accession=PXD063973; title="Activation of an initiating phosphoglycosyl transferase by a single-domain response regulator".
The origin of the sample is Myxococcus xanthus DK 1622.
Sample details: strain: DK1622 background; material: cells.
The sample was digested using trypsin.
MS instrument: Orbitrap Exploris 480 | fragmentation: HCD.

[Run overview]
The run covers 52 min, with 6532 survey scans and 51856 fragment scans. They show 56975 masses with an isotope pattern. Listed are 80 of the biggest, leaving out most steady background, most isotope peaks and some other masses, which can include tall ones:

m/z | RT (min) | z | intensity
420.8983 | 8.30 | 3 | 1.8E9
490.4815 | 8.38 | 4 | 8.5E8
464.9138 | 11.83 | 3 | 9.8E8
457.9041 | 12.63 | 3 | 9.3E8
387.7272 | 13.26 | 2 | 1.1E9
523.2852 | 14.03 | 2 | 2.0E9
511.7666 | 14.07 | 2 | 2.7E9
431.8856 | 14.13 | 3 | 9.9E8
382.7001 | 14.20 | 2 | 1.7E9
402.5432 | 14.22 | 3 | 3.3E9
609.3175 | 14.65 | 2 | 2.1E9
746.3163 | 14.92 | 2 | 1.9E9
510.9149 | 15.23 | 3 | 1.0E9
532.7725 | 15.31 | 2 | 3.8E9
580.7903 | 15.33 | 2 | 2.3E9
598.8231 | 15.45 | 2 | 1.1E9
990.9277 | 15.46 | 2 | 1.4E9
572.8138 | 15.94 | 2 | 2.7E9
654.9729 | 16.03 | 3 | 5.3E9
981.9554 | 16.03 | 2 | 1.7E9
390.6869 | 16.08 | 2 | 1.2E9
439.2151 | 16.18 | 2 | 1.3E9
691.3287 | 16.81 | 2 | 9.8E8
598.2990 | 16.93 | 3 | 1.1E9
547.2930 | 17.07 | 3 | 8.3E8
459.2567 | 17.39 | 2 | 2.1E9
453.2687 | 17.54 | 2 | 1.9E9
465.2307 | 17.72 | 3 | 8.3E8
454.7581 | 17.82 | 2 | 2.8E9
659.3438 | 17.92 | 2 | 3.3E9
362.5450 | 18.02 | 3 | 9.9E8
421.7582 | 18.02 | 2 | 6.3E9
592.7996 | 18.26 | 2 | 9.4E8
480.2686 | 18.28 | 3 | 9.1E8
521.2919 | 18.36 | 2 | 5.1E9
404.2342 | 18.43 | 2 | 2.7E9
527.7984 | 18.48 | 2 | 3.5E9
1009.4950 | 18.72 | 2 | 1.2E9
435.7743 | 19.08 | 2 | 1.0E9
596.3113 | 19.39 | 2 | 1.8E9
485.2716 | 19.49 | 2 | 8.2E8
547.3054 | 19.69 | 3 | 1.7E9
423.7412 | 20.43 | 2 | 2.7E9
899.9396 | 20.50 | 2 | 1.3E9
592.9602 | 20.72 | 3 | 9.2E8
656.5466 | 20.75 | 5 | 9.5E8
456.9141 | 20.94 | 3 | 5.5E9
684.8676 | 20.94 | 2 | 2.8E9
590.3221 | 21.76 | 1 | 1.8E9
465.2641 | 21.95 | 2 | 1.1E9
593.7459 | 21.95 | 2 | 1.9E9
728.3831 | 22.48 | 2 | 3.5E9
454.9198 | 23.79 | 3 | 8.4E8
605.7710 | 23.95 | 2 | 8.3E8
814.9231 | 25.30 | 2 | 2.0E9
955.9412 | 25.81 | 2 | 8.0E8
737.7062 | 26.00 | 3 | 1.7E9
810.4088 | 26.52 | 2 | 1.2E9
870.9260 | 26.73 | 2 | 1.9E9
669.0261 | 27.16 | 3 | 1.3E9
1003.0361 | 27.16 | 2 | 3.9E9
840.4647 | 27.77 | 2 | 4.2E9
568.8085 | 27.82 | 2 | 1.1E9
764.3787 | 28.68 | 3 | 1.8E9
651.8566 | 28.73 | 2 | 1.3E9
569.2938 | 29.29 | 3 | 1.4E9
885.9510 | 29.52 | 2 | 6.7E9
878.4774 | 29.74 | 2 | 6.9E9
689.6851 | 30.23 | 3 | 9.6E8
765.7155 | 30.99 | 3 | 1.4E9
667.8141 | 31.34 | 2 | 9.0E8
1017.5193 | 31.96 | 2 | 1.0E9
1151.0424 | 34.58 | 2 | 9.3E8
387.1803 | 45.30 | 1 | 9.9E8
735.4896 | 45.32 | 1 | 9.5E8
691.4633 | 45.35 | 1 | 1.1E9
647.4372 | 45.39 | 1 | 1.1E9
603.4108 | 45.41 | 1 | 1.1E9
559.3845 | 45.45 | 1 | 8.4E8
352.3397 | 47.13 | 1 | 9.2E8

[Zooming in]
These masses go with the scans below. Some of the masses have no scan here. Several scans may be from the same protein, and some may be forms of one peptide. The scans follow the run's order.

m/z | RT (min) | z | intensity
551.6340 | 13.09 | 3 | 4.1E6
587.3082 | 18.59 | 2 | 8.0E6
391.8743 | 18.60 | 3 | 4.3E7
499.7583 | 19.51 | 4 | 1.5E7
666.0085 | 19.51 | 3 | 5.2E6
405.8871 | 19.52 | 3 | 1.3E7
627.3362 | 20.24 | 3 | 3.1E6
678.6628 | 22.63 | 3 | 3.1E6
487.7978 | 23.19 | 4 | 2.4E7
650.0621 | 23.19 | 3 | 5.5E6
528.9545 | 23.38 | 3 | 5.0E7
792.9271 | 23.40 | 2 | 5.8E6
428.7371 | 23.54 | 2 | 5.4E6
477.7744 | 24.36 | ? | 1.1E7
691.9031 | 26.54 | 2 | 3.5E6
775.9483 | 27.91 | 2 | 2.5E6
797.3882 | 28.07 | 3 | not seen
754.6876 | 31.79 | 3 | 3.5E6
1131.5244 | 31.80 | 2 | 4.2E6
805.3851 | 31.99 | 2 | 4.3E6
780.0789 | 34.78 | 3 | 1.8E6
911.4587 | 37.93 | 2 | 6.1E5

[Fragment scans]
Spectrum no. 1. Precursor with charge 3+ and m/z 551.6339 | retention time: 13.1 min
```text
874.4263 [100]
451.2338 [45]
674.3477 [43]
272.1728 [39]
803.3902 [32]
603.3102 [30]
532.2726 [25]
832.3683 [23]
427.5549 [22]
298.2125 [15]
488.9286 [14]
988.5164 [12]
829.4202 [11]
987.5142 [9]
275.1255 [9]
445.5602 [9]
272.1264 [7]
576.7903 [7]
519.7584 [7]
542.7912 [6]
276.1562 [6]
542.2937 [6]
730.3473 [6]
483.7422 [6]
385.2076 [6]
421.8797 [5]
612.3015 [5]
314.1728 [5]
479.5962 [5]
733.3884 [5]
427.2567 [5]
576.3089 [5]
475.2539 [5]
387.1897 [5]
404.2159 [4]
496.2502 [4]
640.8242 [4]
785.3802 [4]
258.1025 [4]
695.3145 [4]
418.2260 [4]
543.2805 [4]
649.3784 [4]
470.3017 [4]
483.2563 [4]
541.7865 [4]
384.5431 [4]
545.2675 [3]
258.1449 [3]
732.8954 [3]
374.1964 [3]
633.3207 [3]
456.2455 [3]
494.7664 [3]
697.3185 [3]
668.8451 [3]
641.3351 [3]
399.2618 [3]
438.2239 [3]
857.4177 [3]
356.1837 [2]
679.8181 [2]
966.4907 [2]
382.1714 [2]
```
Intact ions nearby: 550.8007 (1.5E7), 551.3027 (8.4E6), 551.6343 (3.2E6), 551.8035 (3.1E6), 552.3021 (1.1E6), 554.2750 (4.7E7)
Possible sequences: unknown

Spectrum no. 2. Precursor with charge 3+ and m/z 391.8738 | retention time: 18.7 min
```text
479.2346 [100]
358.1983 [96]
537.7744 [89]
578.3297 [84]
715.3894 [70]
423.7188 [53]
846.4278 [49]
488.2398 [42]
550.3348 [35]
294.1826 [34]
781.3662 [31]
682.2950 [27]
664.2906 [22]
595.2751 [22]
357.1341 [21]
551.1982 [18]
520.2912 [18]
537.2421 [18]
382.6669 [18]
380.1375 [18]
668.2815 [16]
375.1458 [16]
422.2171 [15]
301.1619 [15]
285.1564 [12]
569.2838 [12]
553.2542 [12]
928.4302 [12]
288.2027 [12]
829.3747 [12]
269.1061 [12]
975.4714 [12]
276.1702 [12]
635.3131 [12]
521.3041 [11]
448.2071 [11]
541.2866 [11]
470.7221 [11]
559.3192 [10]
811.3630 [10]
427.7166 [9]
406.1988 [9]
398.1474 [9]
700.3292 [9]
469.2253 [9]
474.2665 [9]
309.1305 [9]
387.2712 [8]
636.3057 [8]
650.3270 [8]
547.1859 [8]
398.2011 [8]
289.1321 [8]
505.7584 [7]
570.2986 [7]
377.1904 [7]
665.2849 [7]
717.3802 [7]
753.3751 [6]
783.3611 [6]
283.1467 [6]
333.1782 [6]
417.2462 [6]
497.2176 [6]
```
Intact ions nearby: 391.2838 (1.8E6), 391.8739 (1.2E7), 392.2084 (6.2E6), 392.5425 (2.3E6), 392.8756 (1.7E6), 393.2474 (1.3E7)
Possible sequences: {"VVEMHGNLFK": "99%"}
Peaks accounted for:
479.2346,y8-H2O²⁺
358.1983,y6²⁺
537.7744,y9²⁺
578.3297,y5
715.3894,y6
423.7188,y7²⁺
846.4278,y7
488.2398,y8²⁺
294.1826,y2
380.1375,internal-EMH-H2O
422.2171,internal-HGNL
285.1564,internal-GNL
269.1061,internal-MH
975.4714,y8
276.1702,y2-H2O
521.3041,y4
398.1474,internal-EMH
309.1305,internal-HGN
497.2176,internal-VEMH

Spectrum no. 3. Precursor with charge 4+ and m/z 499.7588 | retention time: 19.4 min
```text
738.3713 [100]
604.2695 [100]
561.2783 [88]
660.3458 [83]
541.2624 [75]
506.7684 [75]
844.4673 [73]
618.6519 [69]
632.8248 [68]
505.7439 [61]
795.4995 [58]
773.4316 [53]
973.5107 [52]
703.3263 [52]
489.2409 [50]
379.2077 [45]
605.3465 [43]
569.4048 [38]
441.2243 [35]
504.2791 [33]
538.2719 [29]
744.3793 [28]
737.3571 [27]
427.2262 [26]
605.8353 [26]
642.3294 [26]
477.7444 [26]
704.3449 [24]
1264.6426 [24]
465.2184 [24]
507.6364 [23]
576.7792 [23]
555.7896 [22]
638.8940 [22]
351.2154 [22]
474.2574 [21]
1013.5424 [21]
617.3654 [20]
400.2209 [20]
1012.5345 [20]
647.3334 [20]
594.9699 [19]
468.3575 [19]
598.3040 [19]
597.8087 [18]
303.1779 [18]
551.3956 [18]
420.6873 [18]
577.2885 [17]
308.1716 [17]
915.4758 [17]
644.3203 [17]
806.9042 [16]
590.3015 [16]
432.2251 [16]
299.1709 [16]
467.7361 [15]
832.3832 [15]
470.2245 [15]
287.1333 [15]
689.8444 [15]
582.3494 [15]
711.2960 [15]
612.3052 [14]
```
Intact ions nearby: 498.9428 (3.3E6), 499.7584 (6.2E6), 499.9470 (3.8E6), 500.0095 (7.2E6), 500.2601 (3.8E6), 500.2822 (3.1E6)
Possible sequences: {"AAAAVHPNPGHEALVAWER": "99%"}
Peaks accounted for:
738.3713,y13²⁺
561.2783,y4
660.3458,y5
844.4673,y7
618.6519,y17³⁺
632.8248,y11²⁺
773.4316,y6
973.5107,y8
379.2077,internal-AAVH
538.2719,y14³⁺
642.3294,y18³⁺
1264.6426,y11
576.7792,b12²⁺
555.7896,y9²⁺
594.9699,y16³⁺
308.1716,internal-AVH
806.9042,y14²⁺
287.1333,y2-NH3
689.8444,y12²⁺
612.3052,b13²⁺

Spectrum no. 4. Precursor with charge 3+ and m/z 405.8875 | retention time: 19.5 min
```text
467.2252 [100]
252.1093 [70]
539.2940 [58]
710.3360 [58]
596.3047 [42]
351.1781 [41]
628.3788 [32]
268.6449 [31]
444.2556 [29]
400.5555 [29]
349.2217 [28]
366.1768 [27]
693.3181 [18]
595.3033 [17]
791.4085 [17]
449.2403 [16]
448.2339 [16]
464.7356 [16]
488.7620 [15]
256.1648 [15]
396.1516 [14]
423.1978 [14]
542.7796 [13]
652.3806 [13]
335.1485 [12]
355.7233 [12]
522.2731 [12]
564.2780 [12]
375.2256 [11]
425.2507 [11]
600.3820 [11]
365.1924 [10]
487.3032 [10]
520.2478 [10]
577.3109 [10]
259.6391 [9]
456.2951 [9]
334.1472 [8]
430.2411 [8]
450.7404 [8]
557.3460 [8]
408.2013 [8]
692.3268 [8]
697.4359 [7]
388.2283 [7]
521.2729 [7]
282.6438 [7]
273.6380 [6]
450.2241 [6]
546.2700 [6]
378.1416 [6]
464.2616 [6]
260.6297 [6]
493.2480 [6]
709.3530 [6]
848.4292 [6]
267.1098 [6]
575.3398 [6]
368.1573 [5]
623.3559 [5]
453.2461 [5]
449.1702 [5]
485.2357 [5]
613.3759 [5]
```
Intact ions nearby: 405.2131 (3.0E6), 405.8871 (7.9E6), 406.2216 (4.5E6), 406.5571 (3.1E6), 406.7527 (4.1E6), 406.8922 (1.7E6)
Possible sequences: {"VHETPLNHVGL": "99%"}
Peaks accounted for:
467.2252,b4
539.2940,y5
351.1781,internal-NHV
366.1768,b3
791.4085,b7
464.7356,b8²⁺
542.7796,b10²⁺
652.3806,y6
522.2731,y5-NH3
564.2780,b5
425.2507,y4
365.1924,internal-LNH
408.2013,internal-NHVG
282.6438,b5²⁺
273.6380,b5-H2O²⁺
546.2700,b5-H2O
464.2616,internal-LNHV
368.1573,internal-HET

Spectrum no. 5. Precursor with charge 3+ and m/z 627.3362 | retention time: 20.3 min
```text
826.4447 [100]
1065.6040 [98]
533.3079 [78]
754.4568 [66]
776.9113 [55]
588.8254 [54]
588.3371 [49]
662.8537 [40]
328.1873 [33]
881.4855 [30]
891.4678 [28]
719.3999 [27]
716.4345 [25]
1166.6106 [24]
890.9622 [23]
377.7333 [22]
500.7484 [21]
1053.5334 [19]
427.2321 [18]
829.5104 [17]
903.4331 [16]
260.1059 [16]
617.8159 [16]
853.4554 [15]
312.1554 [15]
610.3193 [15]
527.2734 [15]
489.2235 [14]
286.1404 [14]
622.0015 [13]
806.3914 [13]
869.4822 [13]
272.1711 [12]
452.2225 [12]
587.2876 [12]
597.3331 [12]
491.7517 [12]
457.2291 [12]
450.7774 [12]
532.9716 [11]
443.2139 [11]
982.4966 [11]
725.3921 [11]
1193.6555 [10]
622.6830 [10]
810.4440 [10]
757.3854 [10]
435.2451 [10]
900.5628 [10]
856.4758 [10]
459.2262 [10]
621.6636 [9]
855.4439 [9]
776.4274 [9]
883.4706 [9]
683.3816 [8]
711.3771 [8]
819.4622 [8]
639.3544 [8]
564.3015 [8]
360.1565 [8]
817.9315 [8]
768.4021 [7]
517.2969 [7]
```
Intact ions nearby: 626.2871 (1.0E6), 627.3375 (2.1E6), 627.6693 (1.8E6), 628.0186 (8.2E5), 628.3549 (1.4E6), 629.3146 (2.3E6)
Possible sequences: {"VEVDLMQPVDPEKKPR": "99%"}
Peaks accounted for:
826.4447,y14²⁺
1065.6040,y9
533.3079,y9²⁺
754.4568,y6
776.9113,y13²⁺
588.8254,y10-NH3²⁺
588.3371,y10-H2O²⁺
662.8537,y11²⁺
328.1873,b3
891.4678,y15²⁺ 13C
719.3999,y12²⁺
890.9622,y15²⁺
377.7333,y6²⁺
260.1059,internal-MQ
853.4554,b15²⁺
312.1554,internal-PVD
622.0015,prec-NH3³⁺ 13C
869.4822,y7
272.1711,y2
597.3331,y10²⁺
457.2291,internal-EVDL
443.2139,b4
1193.6555,y10
435.2451,y7²⁺
459.2262,internal-VDLM
621.6636,prec-NH3³⁺
360.1565,internal-DLM
817.9315,y14-NH3²⁺
768.4021,y13-NH3²⁺

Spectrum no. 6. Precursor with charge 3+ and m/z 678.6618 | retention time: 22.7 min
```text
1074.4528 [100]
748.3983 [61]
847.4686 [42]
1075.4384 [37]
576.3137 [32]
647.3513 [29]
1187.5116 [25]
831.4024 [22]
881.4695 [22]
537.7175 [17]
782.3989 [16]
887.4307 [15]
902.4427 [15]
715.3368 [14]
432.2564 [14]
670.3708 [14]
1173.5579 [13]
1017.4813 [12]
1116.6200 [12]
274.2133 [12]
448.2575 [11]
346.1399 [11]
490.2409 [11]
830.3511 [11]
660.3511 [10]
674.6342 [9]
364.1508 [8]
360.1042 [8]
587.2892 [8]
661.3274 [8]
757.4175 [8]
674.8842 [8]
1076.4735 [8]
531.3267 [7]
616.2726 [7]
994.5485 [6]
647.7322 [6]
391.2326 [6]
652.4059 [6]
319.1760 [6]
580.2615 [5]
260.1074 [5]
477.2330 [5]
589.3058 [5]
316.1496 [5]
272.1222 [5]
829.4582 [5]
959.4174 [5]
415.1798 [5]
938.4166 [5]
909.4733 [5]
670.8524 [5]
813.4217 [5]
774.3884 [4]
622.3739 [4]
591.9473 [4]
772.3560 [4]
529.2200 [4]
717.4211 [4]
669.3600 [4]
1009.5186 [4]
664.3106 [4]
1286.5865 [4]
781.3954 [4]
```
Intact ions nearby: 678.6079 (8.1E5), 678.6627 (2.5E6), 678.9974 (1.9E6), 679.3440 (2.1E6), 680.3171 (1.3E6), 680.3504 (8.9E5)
Possible sequences: {"SERENVDEDIVTAGAGPFK": "99%"}
Peaks accounted for:
1074.4528,b9
748.3983,y8
847.4686,y9
576.3137,y6
647.3513,y7
1187.5116,b10
831.4024,y16²⁺
537.7175,b9²⁺
715.3368,b6
448.2575,y4
830.3511,b7
360.1042,internal-DED
616.2726,b5
391.2326,y3
829.4582,y9-H2O
959.4174,b8
1286.5865,b11

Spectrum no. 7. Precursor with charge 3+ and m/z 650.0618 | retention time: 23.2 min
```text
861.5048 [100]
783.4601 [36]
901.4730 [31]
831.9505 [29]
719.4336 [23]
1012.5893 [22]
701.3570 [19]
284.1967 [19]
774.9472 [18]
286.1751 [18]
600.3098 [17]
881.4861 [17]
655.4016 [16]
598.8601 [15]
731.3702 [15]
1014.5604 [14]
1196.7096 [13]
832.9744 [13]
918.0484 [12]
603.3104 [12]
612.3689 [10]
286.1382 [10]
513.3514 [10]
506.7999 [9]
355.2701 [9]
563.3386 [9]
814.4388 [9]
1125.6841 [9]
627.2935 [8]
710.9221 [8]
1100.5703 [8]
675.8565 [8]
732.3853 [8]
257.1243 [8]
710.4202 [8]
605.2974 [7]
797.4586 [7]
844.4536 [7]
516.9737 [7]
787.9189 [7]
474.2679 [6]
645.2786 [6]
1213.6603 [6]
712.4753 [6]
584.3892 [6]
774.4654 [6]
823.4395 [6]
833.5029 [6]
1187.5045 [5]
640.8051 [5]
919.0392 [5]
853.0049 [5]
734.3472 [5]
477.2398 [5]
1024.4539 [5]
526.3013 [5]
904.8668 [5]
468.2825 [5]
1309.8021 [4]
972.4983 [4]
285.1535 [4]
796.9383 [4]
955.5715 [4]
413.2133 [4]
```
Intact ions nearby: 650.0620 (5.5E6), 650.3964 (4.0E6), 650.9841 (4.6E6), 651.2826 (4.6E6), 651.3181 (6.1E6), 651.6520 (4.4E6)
Possible sequences: {"ILGVQQIAIGGADKAPLRK": "99%"}
Peaks accounted for:
861.5048,y17²⁺
783.4601,y15²⁺
719.4336,y14²⁺
1012.5893,y10
284.1967,b3
774.9472,y15-NH3²⁺
655.4016,y13²⁺
598.8601,y12²⁺
1196.7096,y12
918.0484,y18²⁺
612.3689,y18³⁺
513.3514,y4
506.7999,y10²⁺
563.3386,y11²⁺
1125.6841,y11
710.9221,y14-NH3²⁺
257.1243,internal-QQ
710.4202,y14-H2O²⁺
712.4753,y6
584.3892,y5
1309.8021,y13
285.1535,internal-GVQ
955.5715,y9
413.2133,internal-GVQQ
Likely also present: GEVAQLHIQQLQEEAVR (3+, m/z 650.01): b3 286.1382, y4 474.2679, y5 603.3104, y6 731.3702, y7 844.4536, y9 1100.5703, y10 1213.6603

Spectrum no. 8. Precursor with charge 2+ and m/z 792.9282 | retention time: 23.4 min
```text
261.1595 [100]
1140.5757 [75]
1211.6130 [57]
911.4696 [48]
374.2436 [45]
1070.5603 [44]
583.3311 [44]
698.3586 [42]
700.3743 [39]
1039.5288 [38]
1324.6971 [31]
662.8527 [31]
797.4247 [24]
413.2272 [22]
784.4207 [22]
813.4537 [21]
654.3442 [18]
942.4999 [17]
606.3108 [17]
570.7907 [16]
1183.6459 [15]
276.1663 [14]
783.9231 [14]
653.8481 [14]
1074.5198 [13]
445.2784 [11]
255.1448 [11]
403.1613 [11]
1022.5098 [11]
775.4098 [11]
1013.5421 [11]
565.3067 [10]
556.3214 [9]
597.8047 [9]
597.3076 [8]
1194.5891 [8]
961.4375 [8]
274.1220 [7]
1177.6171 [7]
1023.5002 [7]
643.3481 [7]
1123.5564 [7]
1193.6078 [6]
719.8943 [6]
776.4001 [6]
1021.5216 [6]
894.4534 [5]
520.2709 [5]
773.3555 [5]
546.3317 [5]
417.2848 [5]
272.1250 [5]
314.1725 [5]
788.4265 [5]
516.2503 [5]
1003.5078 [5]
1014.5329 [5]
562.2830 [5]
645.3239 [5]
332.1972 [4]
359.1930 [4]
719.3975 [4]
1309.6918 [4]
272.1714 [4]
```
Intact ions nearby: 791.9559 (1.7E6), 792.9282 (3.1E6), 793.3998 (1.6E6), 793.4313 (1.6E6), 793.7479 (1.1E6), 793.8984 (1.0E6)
Possible sequences: {"FLLATQNVDGLHTR": "99%"}
Peaks accounted for:
261.1595,b2
1140.5757,y10
1211.6130,y11
911.4696,y8
374.2436,b3
583.3311,y5
698.3586,y6
1039.5288,y9
1324.6971,y12
662.8527,y12²⁺
797.4247,y7
413.2272,y3
784.4207,prec-NH3²⁺
654.3442,y12-NH3²⁺
606.3108,y11²⁺
570.7907,y10²⁺
276.1663,y2
783.9231,prec-H2O²⁺
653.8481,y12-H2O²⁺
445.2784,b4
1022.5098,y9-NH3
597.8047,y11-H2O²⁺ 13C
597.3076,y11-H2O²⁺
1194.5891,y11-NH3
1123.5564,y10-NH3
1193.6078,y11-H2O
719.8943,y13²⁺ 13C
1021.5216,y9-H2O
520.2709,y9²⁺
546.3317,b5
417.2848,a4
272.1250,internal-VDG
788.4265,b7
562.2830,y10-NH3²⁺
719.3975,y13²⁺
1309.6918,b12

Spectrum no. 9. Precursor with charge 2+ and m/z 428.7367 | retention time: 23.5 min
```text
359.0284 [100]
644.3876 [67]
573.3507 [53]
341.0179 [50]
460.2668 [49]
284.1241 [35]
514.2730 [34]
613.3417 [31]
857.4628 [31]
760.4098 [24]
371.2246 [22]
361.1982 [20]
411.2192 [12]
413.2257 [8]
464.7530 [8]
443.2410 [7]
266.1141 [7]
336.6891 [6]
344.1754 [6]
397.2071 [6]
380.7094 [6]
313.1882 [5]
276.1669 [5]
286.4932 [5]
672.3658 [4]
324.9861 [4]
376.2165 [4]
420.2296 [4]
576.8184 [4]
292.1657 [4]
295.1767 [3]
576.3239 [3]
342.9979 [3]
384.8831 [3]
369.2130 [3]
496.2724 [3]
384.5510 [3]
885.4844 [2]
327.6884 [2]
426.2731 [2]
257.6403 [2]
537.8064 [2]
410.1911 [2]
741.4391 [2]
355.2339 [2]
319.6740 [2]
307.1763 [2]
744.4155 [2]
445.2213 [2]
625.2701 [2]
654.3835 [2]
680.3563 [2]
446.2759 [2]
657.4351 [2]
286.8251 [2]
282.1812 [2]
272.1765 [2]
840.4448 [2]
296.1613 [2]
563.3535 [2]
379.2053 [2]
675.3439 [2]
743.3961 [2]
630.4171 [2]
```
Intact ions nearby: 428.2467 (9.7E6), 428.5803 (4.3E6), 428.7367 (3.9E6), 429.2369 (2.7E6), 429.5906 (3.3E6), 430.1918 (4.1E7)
Possible sequences: {"DPALVWR": "99%"}
Peaks accounted for:
644.3876,y5
573.3507,y4
460.2668,y3
284.1241,b3
371.2246,y6²⁺
361.1982,y2
443.2410,y3-NH3
266.1141,b3-H2O
344.1754,y2-NH3
397.2071,b4
369.2130,a4
496.2724,b5
741.4391,y6
282.1812,internal-PAL
Likely also present: IQLAPFVTHTR (3+, m/z 428.25): y2 276.1669, b3 355.2339, y3 413.2257, b4 426.2731, y4 514.2730, y5 613.3417, y6 760.4098, y7 857.4628

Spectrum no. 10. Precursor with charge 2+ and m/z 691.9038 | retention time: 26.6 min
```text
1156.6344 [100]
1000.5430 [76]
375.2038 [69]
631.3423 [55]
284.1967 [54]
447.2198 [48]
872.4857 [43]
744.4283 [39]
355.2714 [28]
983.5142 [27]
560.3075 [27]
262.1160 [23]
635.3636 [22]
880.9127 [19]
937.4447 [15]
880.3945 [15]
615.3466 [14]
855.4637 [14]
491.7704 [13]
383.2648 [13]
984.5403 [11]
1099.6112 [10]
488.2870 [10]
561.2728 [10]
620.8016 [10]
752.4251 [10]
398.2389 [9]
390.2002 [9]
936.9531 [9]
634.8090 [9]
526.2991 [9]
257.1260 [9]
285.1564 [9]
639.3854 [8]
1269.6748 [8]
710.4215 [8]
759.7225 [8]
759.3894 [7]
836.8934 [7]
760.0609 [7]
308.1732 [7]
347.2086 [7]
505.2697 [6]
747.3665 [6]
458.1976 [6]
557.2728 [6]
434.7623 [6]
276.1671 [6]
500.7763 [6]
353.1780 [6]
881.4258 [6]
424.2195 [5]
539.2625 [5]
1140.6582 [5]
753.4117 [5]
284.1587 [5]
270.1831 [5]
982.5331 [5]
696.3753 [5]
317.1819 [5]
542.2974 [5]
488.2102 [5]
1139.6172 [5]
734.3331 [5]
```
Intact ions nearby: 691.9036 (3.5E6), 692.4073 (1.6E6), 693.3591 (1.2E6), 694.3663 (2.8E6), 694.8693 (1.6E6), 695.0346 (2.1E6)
Compared with scan 7, the neutral mass is about 565.37 Da lighter. Shared peaks include that scan's b3. Shifted by that mass: that scan's y9 to 390.2002 (y4 here), y10 to 447.2198 (y5 here), y11 to 560.3075 (y6 here), y12 to 631.3423 (y7 here), y13 to 744.4283 (y8 here).
Possible sequences: {"ILGVQQIAIGGADK": "99%"}
Peaks accounted for:
1156.6344,y12
1000.5430,y10
631.3423,y7
284.1967,b3
447.2198,y5
872.4857,y9
744.4283,y8
355.2714,a4
983.5142,y10-NH3
560.3075,y6
635.3636,y13²⁺
855.4637,y9-NH3
491.7704,y10-H2O²⁺
383.2648,b4
1099.6112,y11
398.2389,internal-LGVQ
390.2002,y4
257.1260,internal-QQ
285.1564,internal-GVQ
639.3854,b6
500.7763,y10²⁺
270.1831,internal-LGV
982.5331,y10-H2O
542.2974,y6-H2O
1139.6172,y12-NH3

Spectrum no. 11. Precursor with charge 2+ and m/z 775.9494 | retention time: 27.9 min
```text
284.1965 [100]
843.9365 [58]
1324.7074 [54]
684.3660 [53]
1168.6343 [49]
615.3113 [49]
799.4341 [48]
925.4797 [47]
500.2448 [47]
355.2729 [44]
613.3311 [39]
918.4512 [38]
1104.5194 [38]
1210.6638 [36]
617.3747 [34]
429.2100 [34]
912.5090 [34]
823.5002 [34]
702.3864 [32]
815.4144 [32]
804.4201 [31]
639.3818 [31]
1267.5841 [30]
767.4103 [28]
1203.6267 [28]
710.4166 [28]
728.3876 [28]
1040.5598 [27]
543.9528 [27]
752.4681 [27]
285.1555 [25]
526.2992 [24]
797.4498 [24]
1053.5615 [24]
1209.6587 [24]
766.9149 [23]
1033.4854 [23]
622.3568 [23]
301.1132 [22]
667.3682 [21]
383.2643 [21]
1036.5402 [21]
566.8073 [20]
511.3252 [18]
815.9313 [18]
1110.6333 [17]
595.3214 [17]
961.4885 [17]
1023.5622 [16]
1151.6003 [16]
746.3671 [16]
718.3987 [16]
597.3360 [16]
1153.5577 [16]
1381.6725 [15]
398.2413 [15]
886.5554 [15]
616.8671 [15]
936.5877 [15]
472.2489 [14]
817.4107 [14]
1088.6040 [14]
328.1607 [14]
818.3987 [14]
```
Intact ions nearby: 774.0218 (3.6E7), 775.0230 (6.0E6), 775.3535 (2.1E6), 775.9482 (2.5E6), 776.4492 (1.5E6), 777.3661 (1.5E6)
Relative to scan 10, this peptide measures about 168.09 Da heavier. Shared peaks include scan 10's b3, b4 and b6. Moved by the same mass: scan 10's y5 to 615.3113 (y7 here), y6 to 728.3876 (y8 here), y7 to 799.4341 (y9 here), y8 to 912.5090 (y10 here), y9 to 1040.5598 (y11 here).
Possible sequences: {"ILGVQQIAIGGADKAP": "99%"}
Peaks accounted for:
284.1965,b3
1324.7074,y14
1168.6343,y12
615.3113,y7
799.4341,y9
355.2729,a4
912.5090,y10
823.5002,b8
639.3818,b6
728.3876,y8
1040.5598,y11
752.4681,b7
285.1555,internal-GVQ
622.3568,b6-NH3
301.1132,internal-GGAD
383.2643,b4
511.3252,b5
1023.5622,y11-NH3
1151.6003,y12-NH3
398.2413,internal-LGVQ
936.5877,b9

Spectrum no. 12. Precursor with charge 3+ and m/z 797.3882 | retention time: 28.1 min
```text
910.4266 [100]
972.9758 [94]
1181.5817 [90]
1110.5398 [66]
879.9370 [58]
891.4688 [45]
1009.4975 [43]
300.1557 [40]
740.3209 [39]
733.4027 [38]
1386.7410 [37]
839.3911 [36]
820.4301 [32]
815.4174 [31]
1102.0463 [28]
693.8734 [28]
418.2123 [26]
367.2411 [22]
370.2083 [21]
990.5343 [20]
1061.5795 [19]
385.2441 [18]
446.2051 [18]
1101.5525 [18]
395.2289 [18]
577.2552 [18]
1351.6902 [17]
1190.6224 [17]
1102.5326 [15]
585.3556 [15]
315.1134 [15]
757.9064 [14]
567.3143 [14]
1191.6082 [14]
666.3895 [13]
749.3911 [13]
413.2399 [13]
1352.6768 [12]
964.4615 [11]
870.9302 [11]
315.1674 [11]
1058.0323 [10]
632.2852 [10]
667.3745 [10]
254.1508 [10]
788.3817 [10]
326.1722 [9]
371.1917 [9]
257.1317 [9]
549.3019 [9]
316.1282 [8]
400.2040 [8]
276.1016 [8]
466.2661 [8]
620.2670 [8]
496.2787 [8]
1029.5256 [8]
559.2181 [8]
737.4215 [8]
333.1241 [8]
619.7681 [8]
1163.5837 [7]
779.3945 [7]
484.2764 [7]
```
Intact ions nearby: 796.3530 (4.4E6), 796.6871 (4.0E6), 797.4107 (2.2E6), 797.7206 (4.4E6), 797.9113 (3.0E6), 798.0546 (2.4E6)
Possible sequences: {"GMSGLWEDQPVEAVASPEGFRK": "99%"}
Peaks accounted for:
972.9758,y17²⁺
879.9370,y16²⁺
891.4688,y8
733.4027,y6
1386.7410,y13
820.4301,y7
815.4174,y15²⁺
1102.0463,y20²⁺ 13C
693.8734,y13²⁺
418.2123,a5
990.5343,y9
1061.5795,y10
446.2051,b5
1101.5525,y20²⁺
1190.6224,y11
315.1134,b4-H2O
757.9064,y14²⁺
567.3143,internal-PVEAVA
749.3911,y14-NH3²⁺
964.4615,y17-NH3²⁺
870.9302,y16-H2O²⁺
1058.0323,y19²⁺
632.2852,b6
254.1508,y4²⁺
326.1722,internal-PVE
371.1917,internal-EAVA
316.1282,internal-WE
276.1016,b3
496.2787,internal-PVEAV
1029.5256,y18²⁺
559.2181,internal-WEDQ
333.1241,b4
Likely also present: ELGIATVAVYSEADR (2+, m/z 797.41): b3 300.1557, b4 413.2399, b5 484.2764, y5 577.2552, y6 740.3209, y7 839.3911, y8 910.4266, y9 1009.4975, y10 1110.5398, y11 1181.5817, y13 1351.6902

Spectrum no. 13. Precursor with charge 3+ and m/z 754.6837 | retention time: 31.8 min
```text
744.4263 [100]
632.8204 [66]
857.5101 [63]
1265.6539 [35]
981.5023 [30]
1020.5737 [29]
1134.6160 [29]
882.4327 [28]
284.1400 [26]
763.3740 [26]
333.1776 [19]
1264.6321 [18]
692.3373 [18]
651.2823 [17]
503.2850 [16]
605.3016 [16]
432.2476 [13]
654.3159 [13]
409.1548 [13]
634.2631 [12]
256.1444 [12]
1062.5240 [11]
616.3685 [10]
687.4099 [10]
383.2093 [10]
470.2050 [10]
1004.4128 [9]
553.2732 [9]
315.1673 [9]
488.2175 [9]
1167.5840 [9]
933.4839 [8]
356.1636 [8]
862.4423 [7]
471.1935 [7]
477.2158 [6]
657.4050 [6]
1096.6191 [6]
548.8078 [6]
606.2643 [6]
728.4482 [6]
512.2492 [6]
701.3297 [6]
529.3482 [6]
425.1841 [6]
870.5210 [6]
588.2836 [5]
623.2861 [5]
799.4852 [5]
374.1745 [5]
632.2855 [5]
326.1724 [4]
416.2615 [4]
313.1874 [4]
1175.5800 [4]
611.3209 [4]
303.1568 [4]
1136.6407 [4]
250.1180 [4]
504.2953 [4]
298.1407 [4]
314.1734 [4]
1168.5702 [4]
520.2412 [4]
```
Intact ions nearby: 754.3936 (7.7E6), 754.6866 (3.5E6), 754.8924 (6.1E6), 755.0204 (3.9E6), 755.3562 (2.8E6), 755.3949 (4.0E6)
Relative to scan 12, the neutral mass is about 128.11 Da lighter. Recurring here: scan 12's b6. Moved by the same mass: that scan's y6 to 605.3016 (y5 here), y10 to 933.4839 (y9 here), y11 to 1062.5240 (y10 here).
Possible sequences: {"GMSGLWEDQPVEAVASPEGFR": "90%"}
Peaks accounted for:
763.3740,y7
692.3373,y6
605.3016,y5
1062.5240,y10
1004.4128,b9
933.4839,y9
862.4423,y8
588.2836,y5-NH3
632.2855,b6
303.1568,y5²⁺
Likely also present: EIMNYIGALAVEGK (2+, m/z 754.39): y3 333.1776, b3 374.1745, y4 432.2476, b4 488.2175, y5 503.2850, y6 616.3685, b5 651.2823, y8 744.4263, y9 857.5101, y10 1020.5737, y11 1134.6160, y12 1265.6539

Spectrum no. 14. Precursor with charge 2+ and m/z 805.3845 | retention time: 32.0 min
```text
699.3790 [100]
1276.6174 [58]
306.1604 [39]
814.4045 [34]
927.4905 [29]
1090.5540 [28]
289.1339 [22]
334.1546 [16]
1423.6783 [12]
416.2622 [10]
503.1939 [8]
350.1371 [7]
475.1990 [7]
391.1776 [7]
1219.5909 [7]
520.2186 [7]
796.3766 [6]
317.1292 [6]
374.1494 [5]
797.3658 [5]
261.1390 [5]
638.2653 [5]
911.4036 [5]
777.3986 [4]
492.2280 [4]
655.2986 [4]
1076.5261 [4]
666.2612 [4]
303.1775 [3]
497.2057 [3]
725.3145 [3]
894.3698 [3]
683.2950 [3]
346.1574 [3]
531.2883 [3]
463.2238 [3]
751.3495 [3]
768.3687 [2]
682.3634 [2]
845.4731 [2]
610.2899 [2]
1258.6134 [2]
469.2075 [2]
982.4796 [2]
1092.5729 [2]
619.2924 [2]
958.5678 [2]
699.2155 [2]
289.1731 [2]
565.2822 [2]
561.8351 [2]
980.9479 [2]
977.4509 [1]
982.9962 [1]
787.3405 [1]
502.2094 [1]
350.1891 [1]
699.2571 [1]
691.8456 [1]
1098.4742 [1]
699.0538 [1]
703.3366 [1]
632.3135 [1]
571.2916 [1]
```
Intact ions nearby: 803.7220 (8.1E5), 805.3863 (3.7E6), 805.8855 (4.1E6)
Possible sequences: {"WFGEYLDPADIQR": "99%"}
Peaks accounted for:
699.3790,y6
1276.6174,y11
306.1604,a2
814.4045,y7
927.4905,y8
1090.5540,y9
334.1546,b2
1423.6783,y12
416.2622,y3
350.1371,internal-GEY
391.1776,b3
1219.5909,y10
520.2186,b4
492.2280,a4
303.1775,y2
497.2057,internal-FGEY
531.2883,y4
1258.6134,y11-H2O
502.2094,b4-H2O
350.1891,y6²⁺
703.3366,y12-H2O²⁺

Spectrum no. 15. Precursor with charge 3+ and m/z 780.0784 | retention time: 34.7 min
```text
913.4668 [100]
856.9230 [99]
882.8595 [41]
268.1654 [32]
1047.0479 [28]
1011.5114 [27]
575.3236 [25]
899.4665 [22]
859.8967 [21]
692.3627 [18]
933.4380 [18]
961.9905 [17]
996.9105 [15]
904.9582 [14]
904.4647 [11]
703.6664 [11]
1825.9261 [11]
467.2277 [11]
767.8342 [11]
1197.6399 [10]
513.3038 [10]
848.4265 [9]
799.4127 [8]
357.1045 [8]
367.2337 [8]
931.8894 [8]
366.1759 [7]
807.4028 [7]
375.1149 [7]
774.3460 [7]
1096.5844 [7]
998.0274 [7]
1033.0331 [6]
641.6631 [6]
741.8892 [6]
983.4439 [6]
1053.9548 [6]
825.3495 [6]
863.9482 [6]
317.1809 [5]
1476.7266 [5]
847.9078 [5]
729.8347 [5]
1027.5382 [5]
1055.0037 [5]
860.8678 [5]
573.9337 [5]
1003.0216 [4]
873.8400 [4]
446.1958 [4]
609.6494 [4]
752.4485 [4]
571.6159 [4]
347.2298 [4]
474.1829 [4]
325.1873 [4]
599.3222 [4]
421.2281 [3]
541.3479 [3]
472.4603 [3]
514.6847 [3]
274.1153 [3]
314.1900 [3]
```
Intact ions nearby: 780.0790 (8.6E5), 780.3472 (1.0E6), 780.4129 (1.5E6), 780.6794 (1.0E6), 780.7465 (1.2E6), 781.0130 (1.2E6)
Possible sequences: {"VHETPLNHVGLWVDDLPVAVQ": "99%"}
Peaks accounted for:
913.4668,b16²⁺
856.9230,b15²⁺
268.1654,internal-PVA
1047.0479,b19²⁺
692.3627,b12²⁺
961.9905,b17²⁺
904.9582,b16-NH3²⁺
904.4647,b16-H2O²⁺
1825.9261,b16
467.2277,b4
1197.6399,b11
513.3038,y5
799.4127,b14²⁺
367.2337,internal-PVAV
366.1759,b3
1096.5844,b20²⁺
741.8892,b13²⁺
317.1809,y3
847.9078,b15-H2O²⁺
1027.5382,b9
1003.0216,b18-NH3²⁺
325.1873,internal-PLN
599.3222,b11²⁺

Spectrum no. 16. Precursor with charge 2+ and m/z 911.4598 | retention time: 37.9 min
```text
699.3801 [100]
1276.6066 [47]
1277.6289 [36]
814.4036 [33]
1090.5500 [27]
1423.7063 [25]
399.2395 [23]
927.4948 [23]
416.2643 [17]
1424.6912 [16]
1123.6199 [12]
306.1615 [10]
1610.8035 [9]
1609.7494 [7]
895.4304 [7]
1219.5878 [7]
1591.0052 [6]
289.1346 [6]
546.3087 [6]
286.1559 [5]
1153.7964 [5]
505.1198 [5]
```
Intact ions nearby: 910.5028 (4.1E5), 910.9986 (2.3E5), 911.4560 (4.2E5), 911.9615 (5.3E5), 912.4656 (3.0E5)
Against scan 14, this peptide measures about 212.15 Da heavier. Recurring here: that scan's y3, y6, y7, y8, y9, y10, y11 and y12. Shifted by that mass: that scan's b2 to 546.3087 (b4 here).
Possible sequences: {"IVWFGEYLDPADIQR": "99%"}
Peaks accounted for:
699.3801,y6
1276.6066,y11
814.4036,y7
1090.5500,y9
1423.7063,y12
399.2395,b3
927.4948,y8
416.2643,y3
1609.7494,y13
895.4304,b7
1219.5878,y10
546.3087,b4
286.1559,y2-NH3

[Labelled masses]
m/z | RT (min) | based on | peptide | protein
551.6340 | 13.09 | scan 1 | unlabelled | -
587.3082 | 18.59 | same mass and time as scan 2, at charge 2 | VVEMHGNLFK | cobB
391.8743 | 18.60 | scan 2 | VVEMHGNLFK | cobB
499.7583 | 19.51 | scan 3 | AAAAVHPNPGHEALVAWER | cobB
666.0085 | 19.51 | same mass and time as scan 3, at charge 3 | AAAAVHPNPGHEALVAWER | cobB
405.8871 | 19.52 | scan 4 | VHETPLNHVGL | VOC domain-containing protein (Q1D6F8)
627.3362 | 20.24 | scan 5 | VEVDLMQPVDPEKKPR | VOC domain-containing protein (Q1D6F8)
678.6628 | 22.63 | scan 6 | SERENVDEDIVTAGAGPFK | VOC domain-containing protein (Q1D6F8)
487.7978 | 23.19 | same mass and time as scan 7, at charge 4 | ILGVQQIAIGGADKAPLRK | VOC domain-containing protein (Q1D6F8)
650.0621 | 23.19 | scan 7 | ILGVQQIAIGGADKAPLRK | VOC domain-containing protein (Q1D6F8)
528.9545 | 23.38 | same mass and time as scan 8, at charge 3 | FLLATQNVDGLHTR | cobB
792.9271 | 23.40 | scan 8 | FLLATQNVDGLHTR | cobB
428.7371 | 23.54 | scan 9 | DPALVWR | cobB
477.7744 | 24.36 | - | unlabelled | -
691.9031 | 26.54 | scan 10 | ILGVQQIAIGGADK | VOC domain-containing protein (Q1D6F8)
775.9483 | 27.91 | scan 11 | ILGVQQIAIGGADKAP | VOC domain-containing protein (Q1D6F8)
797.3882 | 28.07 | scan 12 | GMSGLWEDQPVEAVASPEGFRK | cobB
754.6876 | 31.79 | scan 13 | GMSGLWEDQPVEAVASPEGFR | cobB
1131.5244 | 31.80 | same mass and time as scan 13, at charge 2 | GMSGLWEDQPVEAVASPEGFR | cobB
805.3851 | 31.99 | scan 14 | WFGEYLDPADIQR | cobB
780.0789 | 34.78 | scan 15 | VHETPLNHVGLWVDDLPVAVQ | VOC domain-containing protein (Q1D6F8)
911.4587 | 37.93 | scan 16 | IVWFGEYLDPADIQR | cobB

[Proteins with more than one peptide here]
- Scans 2, 3, 8, 9, 12, 13, 14 and 16: 8 peptides of NAD-dependent protein deacylase (cobB, Q1D737). These scans cover residues 31-59, 67-85, 91-104, 110-119 and 155-169 of its 245 residues.
- Scans 4, 5, 6, 7, 10, 11 and 15: 7 peptides of VOC domain-containing protein (MXAN_3575, Q1D6F8). These scans cover residues 33-51 and 67-122 of its 186 residues.